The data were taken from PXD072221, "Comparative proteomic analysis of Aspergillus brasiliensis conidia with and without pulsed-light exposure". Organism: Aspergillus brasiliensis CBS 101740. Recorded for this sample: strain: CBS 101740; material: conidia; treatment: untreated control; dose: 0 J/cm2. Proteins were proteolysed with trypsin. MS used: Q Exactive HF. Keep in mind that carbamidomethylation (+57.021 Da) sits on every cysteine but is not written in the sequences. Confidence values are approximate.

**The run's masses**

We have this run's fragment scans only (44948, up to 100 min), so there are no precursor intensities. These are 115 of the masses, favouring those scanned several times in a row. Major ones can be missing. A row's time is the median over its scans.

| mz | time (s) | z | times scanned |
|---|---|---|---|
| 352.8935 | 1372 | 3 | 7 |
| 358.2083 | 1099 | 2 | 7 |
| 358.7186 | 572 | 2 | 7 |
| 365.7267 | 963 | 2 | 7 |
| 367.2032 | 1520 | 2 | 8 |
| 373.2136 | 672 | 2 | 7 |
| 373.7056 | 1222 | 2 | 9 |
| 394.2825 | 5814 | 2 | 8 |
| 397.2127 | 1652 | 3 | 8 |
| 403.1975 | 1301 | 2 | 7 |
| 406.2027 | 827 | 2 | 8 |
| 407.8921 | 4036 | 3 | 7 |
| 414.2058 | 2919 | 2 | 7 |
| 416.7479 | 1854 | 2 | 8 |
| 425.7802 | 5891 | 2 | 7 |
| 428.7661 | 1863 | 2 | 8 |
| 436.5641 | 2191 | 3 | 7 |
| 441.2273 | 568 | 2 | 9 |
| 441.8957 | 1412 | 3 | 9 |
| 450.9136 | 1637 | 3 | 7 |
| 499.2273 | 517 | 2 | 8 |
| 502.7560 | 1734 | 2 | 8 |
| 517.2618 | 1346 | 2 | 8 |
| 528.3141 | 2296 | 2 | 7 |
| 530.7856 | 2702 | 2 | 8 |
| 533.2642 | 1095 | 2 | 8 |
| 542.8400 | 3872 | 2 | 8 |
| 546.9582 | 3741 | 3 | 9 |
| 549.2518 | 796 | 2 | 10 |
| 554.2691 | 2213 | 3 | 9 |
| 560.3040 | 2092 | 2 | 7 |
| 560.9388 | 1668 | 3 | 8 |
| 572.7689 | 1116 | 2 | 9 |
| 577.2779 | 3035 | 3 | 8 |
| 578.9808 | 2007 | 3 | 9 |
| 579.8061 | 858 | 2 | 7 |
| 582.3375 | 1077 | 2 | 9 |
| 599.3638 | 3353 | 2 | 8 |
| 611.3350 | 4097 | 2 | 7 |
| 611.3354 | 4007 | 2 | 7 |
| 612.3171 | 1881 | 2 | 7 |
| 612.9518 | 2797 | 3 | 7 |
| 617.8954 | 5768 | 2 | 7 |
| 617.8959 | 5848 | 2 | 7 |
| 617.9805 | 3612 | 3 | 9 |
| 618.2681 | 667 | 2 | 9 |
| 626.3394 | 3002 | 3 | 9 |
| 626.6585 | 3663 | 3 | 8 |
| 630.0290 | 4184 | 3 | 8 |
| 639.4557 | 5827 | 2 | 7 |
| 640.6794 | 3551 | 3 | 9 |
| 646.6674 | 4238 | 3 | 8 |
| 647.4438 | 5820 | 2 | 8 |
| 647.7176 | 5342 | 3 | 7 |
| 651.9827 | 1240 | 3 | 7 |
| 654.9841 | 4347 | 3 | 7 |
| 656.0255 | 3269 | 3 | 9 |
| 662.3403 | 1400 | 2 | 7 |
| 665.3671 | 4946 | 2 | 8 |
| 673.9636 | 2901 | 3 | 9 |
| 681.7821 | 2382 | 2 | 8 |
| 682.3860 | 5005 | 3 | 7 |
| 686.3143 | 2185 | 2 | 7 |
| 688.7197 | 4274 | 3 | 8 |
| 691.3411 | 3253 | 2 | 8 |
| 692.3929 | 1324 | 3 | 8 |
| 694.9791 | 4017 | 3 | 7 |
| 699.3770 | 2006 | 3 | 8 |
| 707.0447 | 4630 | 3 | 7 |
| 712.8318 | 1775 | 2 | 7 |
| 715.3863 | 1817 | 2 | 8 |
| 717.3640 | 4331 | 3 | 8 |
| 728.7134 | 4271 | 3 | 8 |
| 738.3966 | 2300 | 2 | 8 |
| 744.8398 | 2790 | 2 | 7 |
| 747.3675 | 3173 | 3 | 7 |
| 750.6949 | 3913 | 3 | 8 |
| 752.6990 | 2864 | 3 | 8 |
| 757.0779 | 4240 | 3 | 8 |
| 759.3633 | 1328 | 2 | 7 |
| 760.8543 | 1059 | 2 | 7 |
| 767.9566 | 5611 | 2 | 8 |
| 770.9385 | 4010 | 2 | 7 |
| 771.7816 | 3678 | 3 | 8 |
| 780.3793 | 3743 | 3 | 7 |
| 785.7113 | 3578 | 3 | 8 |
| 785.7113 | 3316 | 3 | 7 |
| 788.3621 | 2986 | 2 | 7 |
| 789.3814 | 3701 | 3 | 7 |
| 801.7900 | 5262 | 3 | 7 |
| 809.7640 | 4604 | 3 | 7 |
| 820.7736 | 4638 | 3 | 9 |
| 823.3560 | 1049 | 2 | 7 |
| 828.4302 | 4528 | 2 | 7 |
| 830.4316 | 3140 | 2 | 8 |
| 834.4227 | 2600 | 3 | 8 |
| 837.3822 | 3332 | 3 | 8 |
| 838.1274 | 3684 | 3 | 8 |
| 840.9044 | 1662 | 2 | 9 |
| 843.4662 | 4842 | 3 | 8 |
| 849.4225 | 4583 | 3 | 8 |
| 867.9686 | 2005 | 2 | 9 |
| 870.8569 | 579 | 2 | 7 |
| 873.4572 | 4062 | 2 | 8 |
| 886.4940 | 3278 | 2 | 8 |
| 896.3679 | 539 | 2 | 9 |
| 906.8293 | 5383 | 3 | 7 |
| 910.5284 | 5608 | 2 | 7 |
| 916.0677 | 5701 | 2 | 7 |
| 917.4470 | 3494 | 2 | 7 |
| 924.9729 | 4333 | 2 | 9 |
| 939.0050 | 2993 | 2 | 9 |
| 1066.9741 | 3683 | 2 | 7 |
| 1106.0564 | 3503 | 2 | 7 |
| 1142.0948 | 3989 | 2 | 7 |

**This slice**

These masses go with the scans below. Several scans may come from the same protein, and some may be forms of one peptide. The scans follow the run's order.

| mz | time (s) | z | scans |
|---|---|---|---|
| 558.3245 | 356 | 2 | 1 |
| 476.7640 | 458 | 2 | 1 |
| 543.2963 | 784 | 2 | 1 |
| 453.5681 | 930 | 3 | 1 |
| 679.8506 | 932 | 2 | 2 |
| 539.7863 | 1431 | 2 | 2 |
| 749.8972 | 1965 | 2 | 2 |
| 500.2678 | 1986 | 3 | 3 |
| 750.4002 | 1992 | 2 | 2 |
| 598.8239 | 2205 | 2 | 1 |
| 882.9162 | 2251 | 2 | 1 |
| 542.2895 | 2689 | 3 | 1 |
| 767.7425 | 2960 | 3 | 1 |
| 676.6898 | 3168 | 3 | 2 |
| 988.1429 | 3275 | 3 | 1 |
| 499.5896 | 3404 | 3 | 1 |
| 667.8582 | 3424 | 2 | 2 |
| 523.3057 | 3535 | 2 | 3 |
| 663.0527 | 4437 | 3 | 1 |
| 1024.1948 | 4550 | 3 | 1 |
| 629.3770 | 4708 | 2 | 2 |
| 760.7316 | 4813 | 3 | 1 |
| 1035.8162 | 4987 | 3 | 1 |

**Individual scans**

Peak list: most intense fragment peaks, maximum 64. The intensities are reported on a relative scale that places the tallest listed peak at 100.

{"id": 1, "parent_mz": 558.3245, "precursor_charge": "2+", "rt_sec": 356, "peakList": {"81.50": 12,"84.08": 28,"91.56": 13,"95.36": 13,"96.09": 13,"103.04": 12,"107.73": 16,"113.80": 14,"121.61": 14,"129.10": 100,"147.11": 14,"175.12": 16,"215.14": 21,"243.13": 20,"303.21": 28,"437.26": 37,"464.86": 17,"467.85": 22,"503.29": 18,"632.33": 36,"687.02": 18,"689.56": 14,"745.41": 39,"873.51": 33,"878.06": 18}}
Fragment assignments: y1+ +R = 175.12; y2+ +K = 303.21; y4+ +AE = 503.29; y5+ +E = 632.33; y6+ +L = 745.41; y7+ +K = 873.51; y7++ = 437.26; b2+ +LE = 243.13; a2+ = 215.14; Imm-K-NH3 = 84.08
Best hit: LEKLEAEKR (0.99)

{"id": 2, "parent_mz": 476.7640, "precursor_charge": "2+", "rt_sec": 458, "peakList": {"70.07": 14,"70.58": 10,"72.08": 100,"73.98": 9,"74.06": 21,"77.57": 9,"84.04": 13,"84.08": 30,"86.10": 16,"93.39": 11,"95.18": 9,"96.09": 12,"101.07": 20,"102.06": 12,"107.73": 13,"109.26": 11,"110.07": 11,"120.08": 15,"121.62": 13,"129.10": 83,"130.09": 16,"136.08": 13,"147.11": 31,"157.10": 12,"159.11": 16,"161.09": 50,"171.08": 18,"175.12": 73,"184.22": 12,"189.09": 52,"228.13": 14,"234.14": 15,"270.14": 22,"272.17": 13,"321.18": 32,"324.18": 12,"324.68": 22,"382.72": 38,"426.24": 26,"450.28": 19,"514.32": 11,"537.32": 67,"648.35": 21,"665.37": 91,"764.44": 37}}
Fragment assignments: y1+ +R = 175.12; y3+ +FK = 450.28; y4+ +S = 537.32; y5+ +Q = 665.37; y6+ +V = 764.44; y6++ = 382.72; y7++ +S = 426.24; b2+ +TS = 189.09; y5-NH3+ = 648.35; y5-H2O++ = 324.18; y5-NH3++ = 324.68; b2-H2O+ = 171.08; b3-H2O+ = 270.14; a1+ = 74.06; a2+ = 161.09; internal VQ = 228.13; Imm-V = 72.08; Imm-Q-NH3 = 84.04; Imm-K-NH3 = 84.08; Imm-Q = 101.07; Imm-F = 120.08
Best hit: TSVQSFKR (0.99)

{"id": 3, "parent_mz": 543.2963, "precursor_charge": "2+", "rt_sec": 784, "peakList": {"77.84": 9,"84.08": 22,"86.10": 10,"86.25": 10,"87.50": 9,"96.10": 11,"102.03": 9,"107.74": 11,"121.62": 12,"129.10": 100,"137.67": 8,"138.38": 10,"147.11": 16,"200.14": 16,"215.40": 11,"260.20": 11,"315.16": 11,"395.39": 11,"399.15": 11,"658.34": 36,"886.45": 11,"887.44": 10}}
Fragment assignments: y1+ +K = 147.11; y2+ +L = 260.20; y6+ = 658.34; y8+ +DI = 886.45; b2+ +AK = 200.14; b3+ +D = 315.16; y1-H2O+ = 129.10; internal PADD = 399.15; Imm-K-NH3 = 84.08; Imm-L/I = 86.10
Best hit: AKDIPADDLK (0.99)

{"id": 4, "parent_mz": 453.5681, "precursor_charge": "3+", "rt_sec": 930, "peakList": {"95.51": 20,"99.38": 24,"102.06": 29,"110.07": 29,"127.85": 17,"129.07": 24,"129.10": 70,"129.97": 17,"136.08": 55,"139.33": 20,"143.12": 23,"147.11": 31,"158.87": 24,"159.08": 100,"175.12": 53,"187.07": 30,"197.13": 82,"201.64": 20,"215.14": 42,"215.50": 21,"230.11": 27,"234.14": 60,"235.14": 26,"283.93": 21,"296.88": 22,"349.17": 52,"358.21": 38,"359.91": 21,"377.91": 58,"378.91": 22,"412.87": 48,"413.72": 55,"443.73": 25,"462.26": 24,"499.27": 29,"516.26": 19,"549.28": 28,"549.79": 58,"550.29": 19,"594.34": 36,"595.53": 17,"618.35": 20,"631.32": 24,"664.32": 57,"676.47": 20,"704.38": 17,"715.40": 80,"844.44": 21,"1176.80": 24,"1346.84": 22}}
Fragment assignments: y1+ +R = 175.12; y3++ +VK = 201.64; y5+ +TD = 618.35; y6+ +P = 715.40; y6++ = 358.21; y7+ +E = 844.44; b2+ +DA = 187.07; y7-H2O++ = 413.72; a2+ = 159.08; internal ATG = 230.11; Imm-E = 102.06
Best hit: DATGAVEPTDVKR (0.99)

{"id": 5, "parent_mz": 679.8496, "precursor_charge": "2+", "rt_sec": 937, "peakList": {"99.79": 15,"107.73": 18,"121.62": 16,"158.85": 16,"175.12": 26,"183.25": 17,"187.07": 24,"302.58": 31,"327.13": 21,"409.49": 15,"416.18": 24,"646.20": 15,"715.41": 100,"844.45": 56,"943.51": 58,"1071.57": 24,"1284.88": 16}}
The same neutral mass as scan 4, in a different charge state and at about the same time. The peaks in common include that scan's b2+, y1+, y6+ and y7+.
Fragment assignments: y1+ +R = 175.12; y6+ = 715.41; y7+ +E = 844.45; y8+ +V = 943.51; y10+ +GA = 1071.57; b2+ +DA = 187.07; b5+ +TGA = 416.18; b4-H2O+ = 327.13
Best hit: DATGAVEPTDVKR (0.99)

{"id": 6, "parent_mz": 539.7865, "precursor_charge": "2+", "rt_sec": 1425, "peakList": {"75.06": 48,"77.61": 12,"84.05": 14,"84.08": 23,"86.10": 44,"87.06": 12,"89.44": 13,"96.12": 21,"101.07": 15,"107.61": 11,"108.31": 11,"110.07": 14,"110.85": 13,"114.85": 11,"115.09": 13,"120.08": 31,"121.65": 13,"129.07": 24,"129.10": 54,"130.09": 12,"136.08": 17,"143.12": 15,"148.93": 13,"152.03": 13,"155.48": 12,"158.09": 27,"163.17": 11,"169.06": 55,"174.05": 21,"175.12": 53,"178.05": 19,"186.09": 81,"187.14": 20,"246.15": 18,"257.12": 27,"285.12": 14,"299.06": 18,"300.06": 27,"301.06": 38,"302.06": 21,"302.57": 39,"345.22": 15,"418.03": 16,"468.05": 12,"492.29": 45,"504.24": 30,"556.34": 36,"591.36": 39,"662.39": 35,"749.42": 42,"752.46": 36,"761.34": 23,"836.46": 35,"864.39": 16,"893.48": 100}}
Fragment assignments: y1+ +R = 175.12; y2+ +A = 246.15; y3+ +V = 345.22; y4+ +F = 492.29; y5+ +V = 591.36; y6+ +A = 662.39; y7+ +S = 749.42; y8+ +S = 836.46; y9+ +G = 893.48; b2+ +GQ = 186.09; b2-NH3+ = 169.06; a2+ = 158.09; Imm-Q-NH3 = 84.05; Imm-Q = 101.07; Imm-F = 120.08
Best hit: GQGSSAVFVAR (0.99)

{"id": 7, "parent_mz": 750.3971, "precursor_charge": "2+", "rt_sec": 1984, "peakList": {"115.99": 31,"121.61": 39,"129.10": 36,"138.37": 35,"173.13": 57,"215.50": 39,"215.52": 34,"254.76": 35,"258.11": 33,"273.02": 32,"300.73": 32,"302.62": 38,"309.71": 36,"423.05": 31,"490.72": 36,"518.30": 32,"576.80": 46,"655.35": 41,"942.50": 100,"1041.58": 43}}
Fragment assignments: y4+ = 518.30; y5+ +H = 655.35; y8+ +SSL = 942.50; y9+ +V = 1041.58; y10-NH3++ = 576.80; a2+ = 173.13
Best hit: SLEQVSSLHETIR isolated at M+1 (0.85)

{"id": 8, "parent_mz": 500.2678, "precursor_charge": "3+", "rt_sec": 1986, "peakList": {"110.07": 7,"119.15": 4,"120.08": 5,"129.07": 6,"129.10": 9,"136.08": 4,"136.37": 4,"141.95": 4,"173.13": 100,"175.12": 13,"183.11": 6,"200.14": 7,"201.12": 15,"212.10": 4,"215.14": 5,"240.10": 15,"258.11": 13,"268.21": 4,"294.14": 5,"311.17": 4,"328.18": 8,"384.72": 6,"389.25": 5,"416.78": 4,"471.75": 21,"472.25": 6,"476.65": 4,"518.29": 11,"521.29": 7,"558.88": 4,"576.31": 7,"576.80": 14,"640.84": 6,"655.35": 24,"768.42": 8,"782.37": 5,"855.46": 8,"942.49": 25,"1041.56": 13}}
Fragment assignments: y1+ +R = 175.12; y3+ +TI = 389.25; y4+ +E = 518.29; y5+ +H = 655.35; y5++ = 328.18; y6+ +L = 768.42; y6++ = 384.72; y7+ +S = 855.46; y8+ +S = 942.49; y8++ = 471.75; y9+ +V = 1041.56; y9++ = 521.29; b2+ +SL = 201.12; y10-H2O++ = 576.31; y10-NH3++ = 576.80; y11-H2O++ = 640.84; b2-H2O+ = 183.11; a2+ = 173.13; internal TI = 215.14; internal EQ-H2O = 240.10; internal EQ = 258.11; Imm-H = 110.07
Best hit: SLEQVSSLHETIR (0.99)

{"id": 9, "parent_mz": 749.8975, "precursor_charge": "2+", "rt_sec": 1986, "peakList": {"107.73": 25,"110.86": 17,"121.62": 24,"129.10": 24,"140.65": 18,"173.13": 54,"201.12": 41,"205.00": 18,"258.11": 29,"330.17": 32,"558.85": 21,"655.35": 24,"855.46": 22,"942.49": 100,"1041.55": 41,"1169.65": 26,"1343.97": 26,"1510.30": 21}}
The same neutral mass as scan 8, in a different charge state and at about the same time. The peaks in common include that scan's b2+, y5+, y7+, y8+ and y9+.
Fragment assignments: y5+ = 655.35; y7+ +SL = 855.46; y8+ +S = 942.49; y9+ +V = 1041.55; y10+ +Q = 1169.65; b2+ +SL = 201.12; b3+ +E = 330.17; a2+ = 173.13; internal EQ = 258.11
Best hit: SLEQVSSLHETIR (0.99)

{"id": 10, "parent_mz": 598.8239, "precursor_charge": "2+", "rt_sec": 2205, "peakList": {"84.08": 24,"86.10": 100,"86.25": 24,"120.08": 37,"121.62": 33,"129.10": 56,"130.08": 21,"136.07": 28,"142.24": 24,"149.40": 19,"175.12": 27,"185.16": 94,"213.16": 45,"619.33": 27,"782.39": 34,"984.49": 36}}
Fragment assignments: y5+ = 619.33; y6+ +Y = 782.39; y8+ +TT = 984.49; b2+ +VL = 213.16; y1-H2O+ = 129.10; y1-NH3+ = 130.08; a2+ = 185.16; Imm-K-NH3 = 84.08; Imm-L/I = 86.10; Imm-Y = 136.07
Best hit: VLTTYEETLK (0.90)

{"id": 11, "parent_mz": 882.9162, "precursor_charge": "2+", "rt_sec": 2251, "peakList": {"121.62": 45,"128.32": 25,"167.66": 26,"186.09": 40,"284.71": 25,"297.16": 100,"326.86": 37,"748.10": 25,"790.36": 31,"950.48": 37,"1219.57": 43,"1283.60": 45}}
Fragment assignments: y9+ = 950.48; y12+ +ADM[Oxidation] = 1283.60; b2+ +AN = 186.09; internal PAQ = 297.16
Best hit: ANPAQADM[Oxidation]FGNTDAVVK (0.60)

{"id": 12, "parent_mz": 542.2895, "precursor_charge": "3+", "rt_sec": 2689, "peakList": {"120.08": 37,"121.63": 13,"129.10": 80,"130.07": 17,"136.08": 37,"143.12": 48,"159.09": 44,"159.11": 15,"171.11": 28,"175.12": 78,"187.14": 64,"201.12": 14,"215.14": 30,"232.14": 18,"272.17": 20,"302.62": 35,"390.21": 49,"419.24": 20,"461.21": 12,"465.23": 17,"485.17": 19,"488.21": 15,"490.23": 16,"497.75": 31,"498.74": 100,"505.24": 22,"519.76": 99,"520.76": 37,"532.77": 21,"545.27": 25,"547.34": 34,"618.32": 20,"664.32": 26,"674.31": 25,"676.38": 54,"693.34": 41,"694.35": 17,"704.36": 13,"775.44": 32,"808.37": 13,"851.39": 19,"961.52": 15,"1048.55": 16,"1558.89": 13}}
Fragment assignments: y1+ +R = 175.12; y2+ +P = 272.17; y3+ +F = 419.24; y4+ +K = 547.34; y5+ +E = 676.38; y6+ +V = 775.44; y7+ +W = 961.52; y8+ +S = 1048.55; b6+ = 664.32; y11-H2O++ = 704.36; internal DSWV = 488.21; Imm-F = 120.08; Imm-Y = 136.08; Imm-W = 159.09
Best hit: KAVYDSWVEKFPR (0.99)

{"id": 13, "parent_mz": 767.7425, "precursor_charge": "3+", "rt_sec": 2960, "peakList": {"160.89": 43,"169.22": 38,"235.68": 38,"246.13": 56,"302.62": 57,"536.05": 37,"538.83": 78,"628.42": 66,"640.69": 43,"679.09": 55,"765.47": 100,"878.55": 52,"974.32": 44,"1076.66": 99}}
Fragment assignments: y5+ = 628.42; y6+ +H = 765.47; y7+ +L = 878.55; y9+ +PT = 1076.66; y9++ = 538.83; a2+ = 246.13
Best hit: CLTAAHAIDASNPTLHVQILR (0.60)

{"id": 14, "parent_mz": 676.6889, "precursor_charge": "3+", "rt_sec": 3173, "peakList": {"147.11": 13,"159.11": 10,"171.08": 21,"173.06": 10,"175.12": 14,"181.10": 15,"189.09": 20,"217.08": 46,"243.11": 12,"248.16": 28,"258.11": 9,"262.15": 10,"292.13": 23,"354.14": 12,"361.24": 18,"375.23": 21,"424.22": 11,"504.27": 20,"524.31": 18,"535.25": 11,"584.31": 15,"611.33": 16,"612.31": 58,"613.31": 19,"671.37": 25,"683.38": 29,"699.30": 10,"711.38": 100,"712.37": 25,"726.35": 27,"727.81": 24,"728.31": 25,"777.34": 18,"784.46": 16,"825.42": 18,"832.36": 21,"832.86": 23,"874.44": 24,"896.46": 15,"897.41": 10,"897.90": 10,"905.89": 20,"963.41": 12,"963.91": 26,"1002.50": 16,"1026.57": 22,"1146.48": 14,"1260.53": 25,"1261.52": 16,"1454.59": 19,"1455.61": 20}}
Fragment assignments: y1+ +K = 147.11; y2+ +T = 248.16; y3+ +I = 361.24; y4+ +Y = 524.31; y5+ +F = 671.37; y6+ +L = 784.46; y8+ +NQ = 1026.57; b6+ = 612.31; b7+ +V = 711.38; b8+ +Y = 874.44; b9+ +Q = 1002.50; a6+ = 584.31; a7+ = 683.38; internal LFY = 424.22
Best hit: ERPASAVYQNQLFYITK (0.99)
Looks chimeric with: TQHWQTM[Oxidation]TTAVDAAFFR (3+, m/z 676.32): y1+ = 175.12; y5+ = 611.33; y6+ = 726.35; y7+ = 825.42; y8+ = 896.46

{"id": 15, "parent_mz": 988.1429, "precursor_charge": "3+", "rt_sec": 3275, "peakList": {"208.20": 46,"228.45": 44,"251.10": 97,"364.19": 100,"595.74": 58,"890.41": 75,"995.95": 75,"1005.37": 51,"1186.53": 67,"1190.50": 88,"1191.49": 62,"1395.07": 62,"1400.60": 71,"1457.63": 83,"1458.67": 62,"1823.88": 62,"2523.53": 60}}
Fragment assignments: y11+ = 1190.50; y11++ = 595.74; y13+ +PL = 1400.60; y14+ +G = 1457.63; y19++ = 995.95; b2+ +SY = 251.10; b3+ +L = 364.19
Best hit: SYLLLHDQPDLAHGPLPSASADNDEER isolated at M+2 (0.60)

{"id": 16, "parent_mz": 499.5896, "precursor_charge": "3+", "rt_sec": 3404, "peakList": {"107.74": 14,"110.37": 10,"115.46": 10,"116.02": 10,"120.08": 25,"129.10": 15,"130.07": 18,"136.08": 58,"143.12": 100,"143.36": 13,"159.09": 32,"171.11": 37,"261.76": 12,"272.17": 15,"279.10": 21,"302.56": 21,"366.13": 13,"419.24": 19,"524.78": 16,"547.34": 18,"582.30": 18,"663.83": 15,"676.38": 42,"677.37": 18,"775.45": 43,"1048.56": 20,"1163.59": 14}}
Compared with scan 12, the neutral mass is about 128.10 Da lighter. Recurring here: that scan's y2+, y3+, y4+, y5+, y6+ and y8+.
Fragment assignments: y2+ +PR = 272.17; y3+ +F = 419.24; y4+ +K = 547.34; y5+ +E = 676.38; y6+ +V = 775.45; y8+ +SW = 1048.56; y8++ = 524.78; y9+ +D = 1163.59; y9++ = 582.30; y10++ +Y = 663.83; b2+ +AV = 171.11; a2+ = 143.12; internal YD = 279.10; internal YDS = 366.13; Imm-F = 120.08; Imm-Y = 136.08; Imm-W = 159.09
Best hit: AVYDSWVEKFPR (0.99)

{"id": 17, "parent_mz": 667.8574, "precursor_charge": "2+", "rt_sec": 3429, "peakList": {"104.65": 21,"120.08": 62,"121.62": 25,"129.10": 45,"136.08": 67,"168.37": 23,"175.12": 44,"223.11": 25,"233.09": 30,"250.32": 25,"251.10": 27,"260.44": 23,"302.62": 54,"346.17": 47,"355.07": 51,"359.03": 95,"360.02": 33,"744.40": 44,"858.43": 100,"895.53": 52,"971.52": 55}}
Fragment assignments: y1+ +R = 175.12; y7+ = 744.40; y8+ +N = 858.43; y9+ +L = 971.52; b2+ +YS = 251.10; b2-H2O+ = 233.09; b3-H2O+ = 346.17; a2+ = 223.11; Imm-Y = 136.08
Best hit: YSLLNGDNGIIR (0.90)

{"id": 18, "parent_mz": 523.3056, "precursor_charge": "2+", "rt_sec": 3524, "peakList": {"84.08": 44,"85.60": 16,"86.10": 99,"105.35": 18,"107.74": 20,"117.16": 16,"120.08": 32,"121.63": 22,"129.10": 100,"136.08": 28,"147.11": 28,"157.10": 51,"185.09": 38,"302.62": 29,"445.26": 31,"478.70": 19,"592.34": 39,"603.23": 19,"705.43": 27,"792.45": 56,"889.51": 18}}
Fragment assignments: y1+ +K = 147.11; y5+ = 592.34; y6+ +L = 705.43; y7+ +S = 792.45; y8+ +P = 889.51; y8++ = 445.26; b2+ +GV = 157.10; a2+ = 129.10; internal PS = 185.09; Imm-K-NH3 = 84.08; Imm-L/I = 86.10; Imm-F = 120.08
Best hit: GVPSLFANIK (0.99)

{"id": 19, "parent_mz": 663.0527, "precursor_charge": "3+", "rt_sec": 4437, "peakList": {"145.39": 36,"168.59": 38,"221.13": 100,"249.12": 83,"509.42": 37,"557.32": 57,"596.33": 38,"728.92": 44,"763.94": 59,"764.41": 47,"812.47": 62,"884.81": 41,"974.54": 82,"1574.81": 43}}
Fragment assignments: y9++ = 557.32; y14++ = 763.94; y15++ +P = 812.47; b2+ +TF = 249.12; a2+ = 221.13
Best hit: TFLPATAGLPPLVNYVRR isolated at M+2 (0.60)

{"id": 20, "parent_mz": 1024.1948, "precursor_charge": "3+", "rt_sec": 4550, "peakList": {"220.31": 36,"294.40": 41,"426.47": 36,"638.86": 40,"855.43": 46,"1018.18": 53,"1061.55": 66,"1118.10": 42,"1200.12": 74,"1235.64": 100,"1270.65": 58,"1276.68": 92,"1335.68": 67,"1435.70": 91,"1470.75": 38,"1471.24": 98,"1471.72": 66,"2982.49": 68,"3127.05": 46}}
Fragment assignments: y14++ = 855.43; y18++ = 1061.55; y19++ +I = 1118.10; y22++ +AAY = 1270.65; y26++ = 1470.75
Best hit: KAEAEAAYIALLDRNPENSLYYDALVR isolated at M+2 (0.60)

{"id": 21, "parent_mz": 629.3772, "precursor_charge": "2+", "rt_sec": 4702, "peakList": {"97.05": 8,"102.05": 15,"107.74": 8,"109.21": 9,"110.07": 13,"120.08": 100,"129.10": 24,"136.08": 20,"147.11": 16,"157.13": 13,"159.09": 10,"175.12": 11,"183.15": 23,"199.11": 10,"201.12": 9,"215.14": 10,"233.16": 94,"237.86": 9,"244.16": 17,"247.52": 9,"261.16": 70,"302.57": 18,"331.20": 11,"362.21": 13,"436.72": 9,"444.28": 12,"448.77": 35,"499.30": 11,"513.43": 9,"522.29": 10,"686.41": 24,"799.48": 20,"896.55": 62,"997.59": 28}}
Fragment assignments: y1+ +K = 147.11; y2+ +P = 244.16; y3+ +S = 331.20; y4+ +L = 444.28; y6+ +LE = 686.41; y7+ +L = 799.48; y8+ +P = 896.55; y8++ = 448.77; y9+ +T = 997.59; y9++ = 499.30; b2+ +FL = 261.16; b3+ +T = 362.21; y1-H2O+ = 129.10; a2+ = 233.16; internal TP = 199.11; internal LS = 201.12; internal LT = 215.14; Imm-E = 102.05; Imm-F = 120.08
Best hit: FLTPLLELSPK (0.99)

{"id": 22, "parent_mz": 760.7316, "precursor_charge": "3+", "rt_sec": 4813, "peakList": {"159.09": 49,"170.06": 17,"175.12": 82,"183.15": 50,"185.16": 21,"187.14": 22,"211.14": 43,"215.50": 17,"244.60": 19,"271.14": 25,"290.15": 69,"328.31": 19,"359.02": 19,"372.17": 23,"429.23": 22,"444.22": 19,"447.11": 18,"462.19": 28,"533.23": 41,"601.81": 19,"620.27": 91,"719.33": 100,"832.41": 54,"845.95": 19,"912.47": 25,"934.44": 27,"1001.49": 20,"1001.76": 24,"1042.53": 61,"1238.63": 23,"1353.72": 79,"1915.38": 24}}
Fragment assignments: y1+ +R = 175.12; y2+ +D = 290.15; y4+ +GD = 462.19; y5+ +A = 533.23; y6+ +S = 620.27; y7+ +V = 719.33; y8+ +I = 832.41; y10+ +PL = 1042.53; y13+ +PTL = 1353.72; y17++ = 912.47; b3+ +GVN = 271.14; b11+ = 1238.63; internal LP-CO = 183.15; internal LP = 211.14; internal SFH = 372.17; Imm-W = 159.09
Best hit: GVNWVSFHPTLPLIVSAGDDR (0.99)

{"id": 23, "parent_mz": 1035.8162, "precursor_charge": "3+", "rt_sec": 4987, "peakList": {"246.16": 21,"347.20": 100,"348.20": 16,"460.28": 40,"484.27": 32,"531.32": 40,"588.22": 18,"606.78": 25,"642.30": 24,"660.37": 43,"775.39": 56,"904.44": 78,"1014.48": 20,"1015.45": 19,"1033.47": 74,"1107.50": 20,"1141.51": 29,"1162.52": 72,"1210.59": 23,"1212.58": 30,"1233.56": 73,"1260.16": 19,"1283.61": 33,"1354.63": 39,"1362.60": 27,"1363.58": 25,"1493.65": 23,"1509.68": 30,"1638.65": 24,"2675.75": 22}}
Fragment assignments: y2+ +AR = 246.16; y3+ +T = 347.20; y4+ +I = 460.28; y5+ +A = 531.32; y6+ +E = 660.37; y7+ +D = 775.39; y8+ +E = 904.44; y9+ +E = 1033.47; y10+ +E = 1162.52; y11+ +A = 1233.56; y12+ +E = 1362.60; y13+ +F = 1509.68; b5+ = 484.27; b13+ = 1212.58; b14+ +A = 1283.61; b15+ +A = 1354.63; y9-H2O+ = 1015.45
Best hit: ALLGEVGAGDEEAAAIEFEAEEEDEAITAR (0.99)

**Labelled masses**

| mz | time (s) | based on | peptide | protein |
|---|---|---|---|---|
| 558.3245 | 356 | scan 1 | LEKLEAEKR | Uncharacterized protein (A0A1L9UST2) |
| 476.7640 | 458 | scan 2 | TSVQSFKR | Coatomer subunit alpha (A0A1L9UK38) |
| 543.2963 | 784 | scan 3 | AKDIPADDLK | Uncharacterized protein (A0A1L9UST2) |
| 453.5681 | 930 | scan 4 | DATGAVEPTDVKR | Coatomer subunit alpha (A0A1L9UK38) |
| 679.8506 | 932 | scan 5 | DATGAVEPTDVKR | Coatomer subunit alpha (A0A1L9UK38) |
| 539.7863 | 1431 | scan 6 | GQGSSAVFVAR | Coatomer subunit alpha (A0A1L9UK38) |
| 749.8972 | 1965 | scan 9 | SLEQVSSLHETIR | Coatomer subunit alpha (A0A1L9UK38) |
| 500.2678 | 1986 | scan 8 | SLEQVSSLHETIR | Coatomer subunit alpha (A0A1L9UK38) |
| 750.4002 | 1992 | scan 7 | SLEQVSSLHETIR isolated at M+1 | Coatomer subunit alpha (A0A1L9UK38) |
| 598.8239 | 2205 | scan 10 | VLTTYEETLK | Uncharacterized protein (A0A1L9UST2) |
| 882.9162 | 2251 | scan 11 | ANPAQADM[Oxidation]FGNTDAVVK (uncertain) | Coatomer subunit alpha (A0A1L9UK38), if the peptide is right |
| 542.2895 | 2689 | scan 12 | KAVYDSWVEKFPR | Uncharacterized protein (A0A1L9UST2) |
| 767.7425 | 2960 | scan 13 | CLTAAHAIDASNPTLHVQILR (uncertain) | Uncharacterized protein (A0A1L9UST2), if the peptide is right |
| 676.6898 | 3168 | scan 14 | ERPASAVYQNQLFYITK | Coatomer subunit alpha (A0A1L9UK38) |
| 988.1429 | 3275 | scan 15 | SYLLLHDQPDLAHGPLPSASADNDEER isolated at M+2 (uncertain) | Uncharacterized protein (A0A1L9UST2), if the peptide is right |
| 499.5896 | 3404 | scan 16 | AVYDSWVEKFPR | Uncharacterized protein (A0A1L9UST2) |
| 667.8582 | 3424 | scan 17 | YSLLNGDNGIIR | Coatomer subunit alpha (A0A1L9UK38) |
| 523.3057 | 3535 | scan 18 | GVPSLFANIK | Uncharacterized protein (A0A1L9UST2) |
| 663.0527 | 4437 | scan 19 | TFLPATAGLPPLVNYVRR isolated at M+2 (uncertain) | Coatomer subunit alpha (A0A1L9UK38), if the peptide is right |
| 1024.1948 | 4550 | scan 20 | KAEAEAAYIALLDRNPENSLYYDALVR isolated at M+2 (uncertain) | Uncharacterized protein (A0A1L9UST2), if the peptide is right |
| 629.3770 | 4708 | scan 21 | FLTPLLELSPK | Uncharacterized protein (A0A1L9UST2) |
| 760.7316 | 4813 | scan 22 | GVNWVSFHPTLPLIVSAGDDR | Coatomer subunit alpha (A0A1L9UK38) |
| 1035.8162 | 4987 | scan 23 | ALLGEVGAGDEEAAAIEFEAEEEDEAITAR | Coatomer subunit alpha (A0A1L9UK38) |

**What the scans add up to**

- Scans 1, 3, 10, 12, 16, 18 and 21: 7 peptides of Uncharacterized protein (ASPBRDRAFT_147034, A0A1L9UST2). These scans cover residues 167-176, 264-273, 276-288, 320-329, 606-614 and 654-664 of its 833 residues. Scans 13, 15 and 20 may belong here too.
- Scans 2, 4, 5, 6, 7, 8, 9, 14, 17, 22 and 23: 8 peptides of Coatomer subunit alpha (ASPBRDRAFT_196184, A0A1L9UK38). These scans cover residues 217-237, 292-299, 332-348, 410-433, 529-541, 563-574 and 833-862 of its 1212 residues. Scans 11 and 19 may belong here too.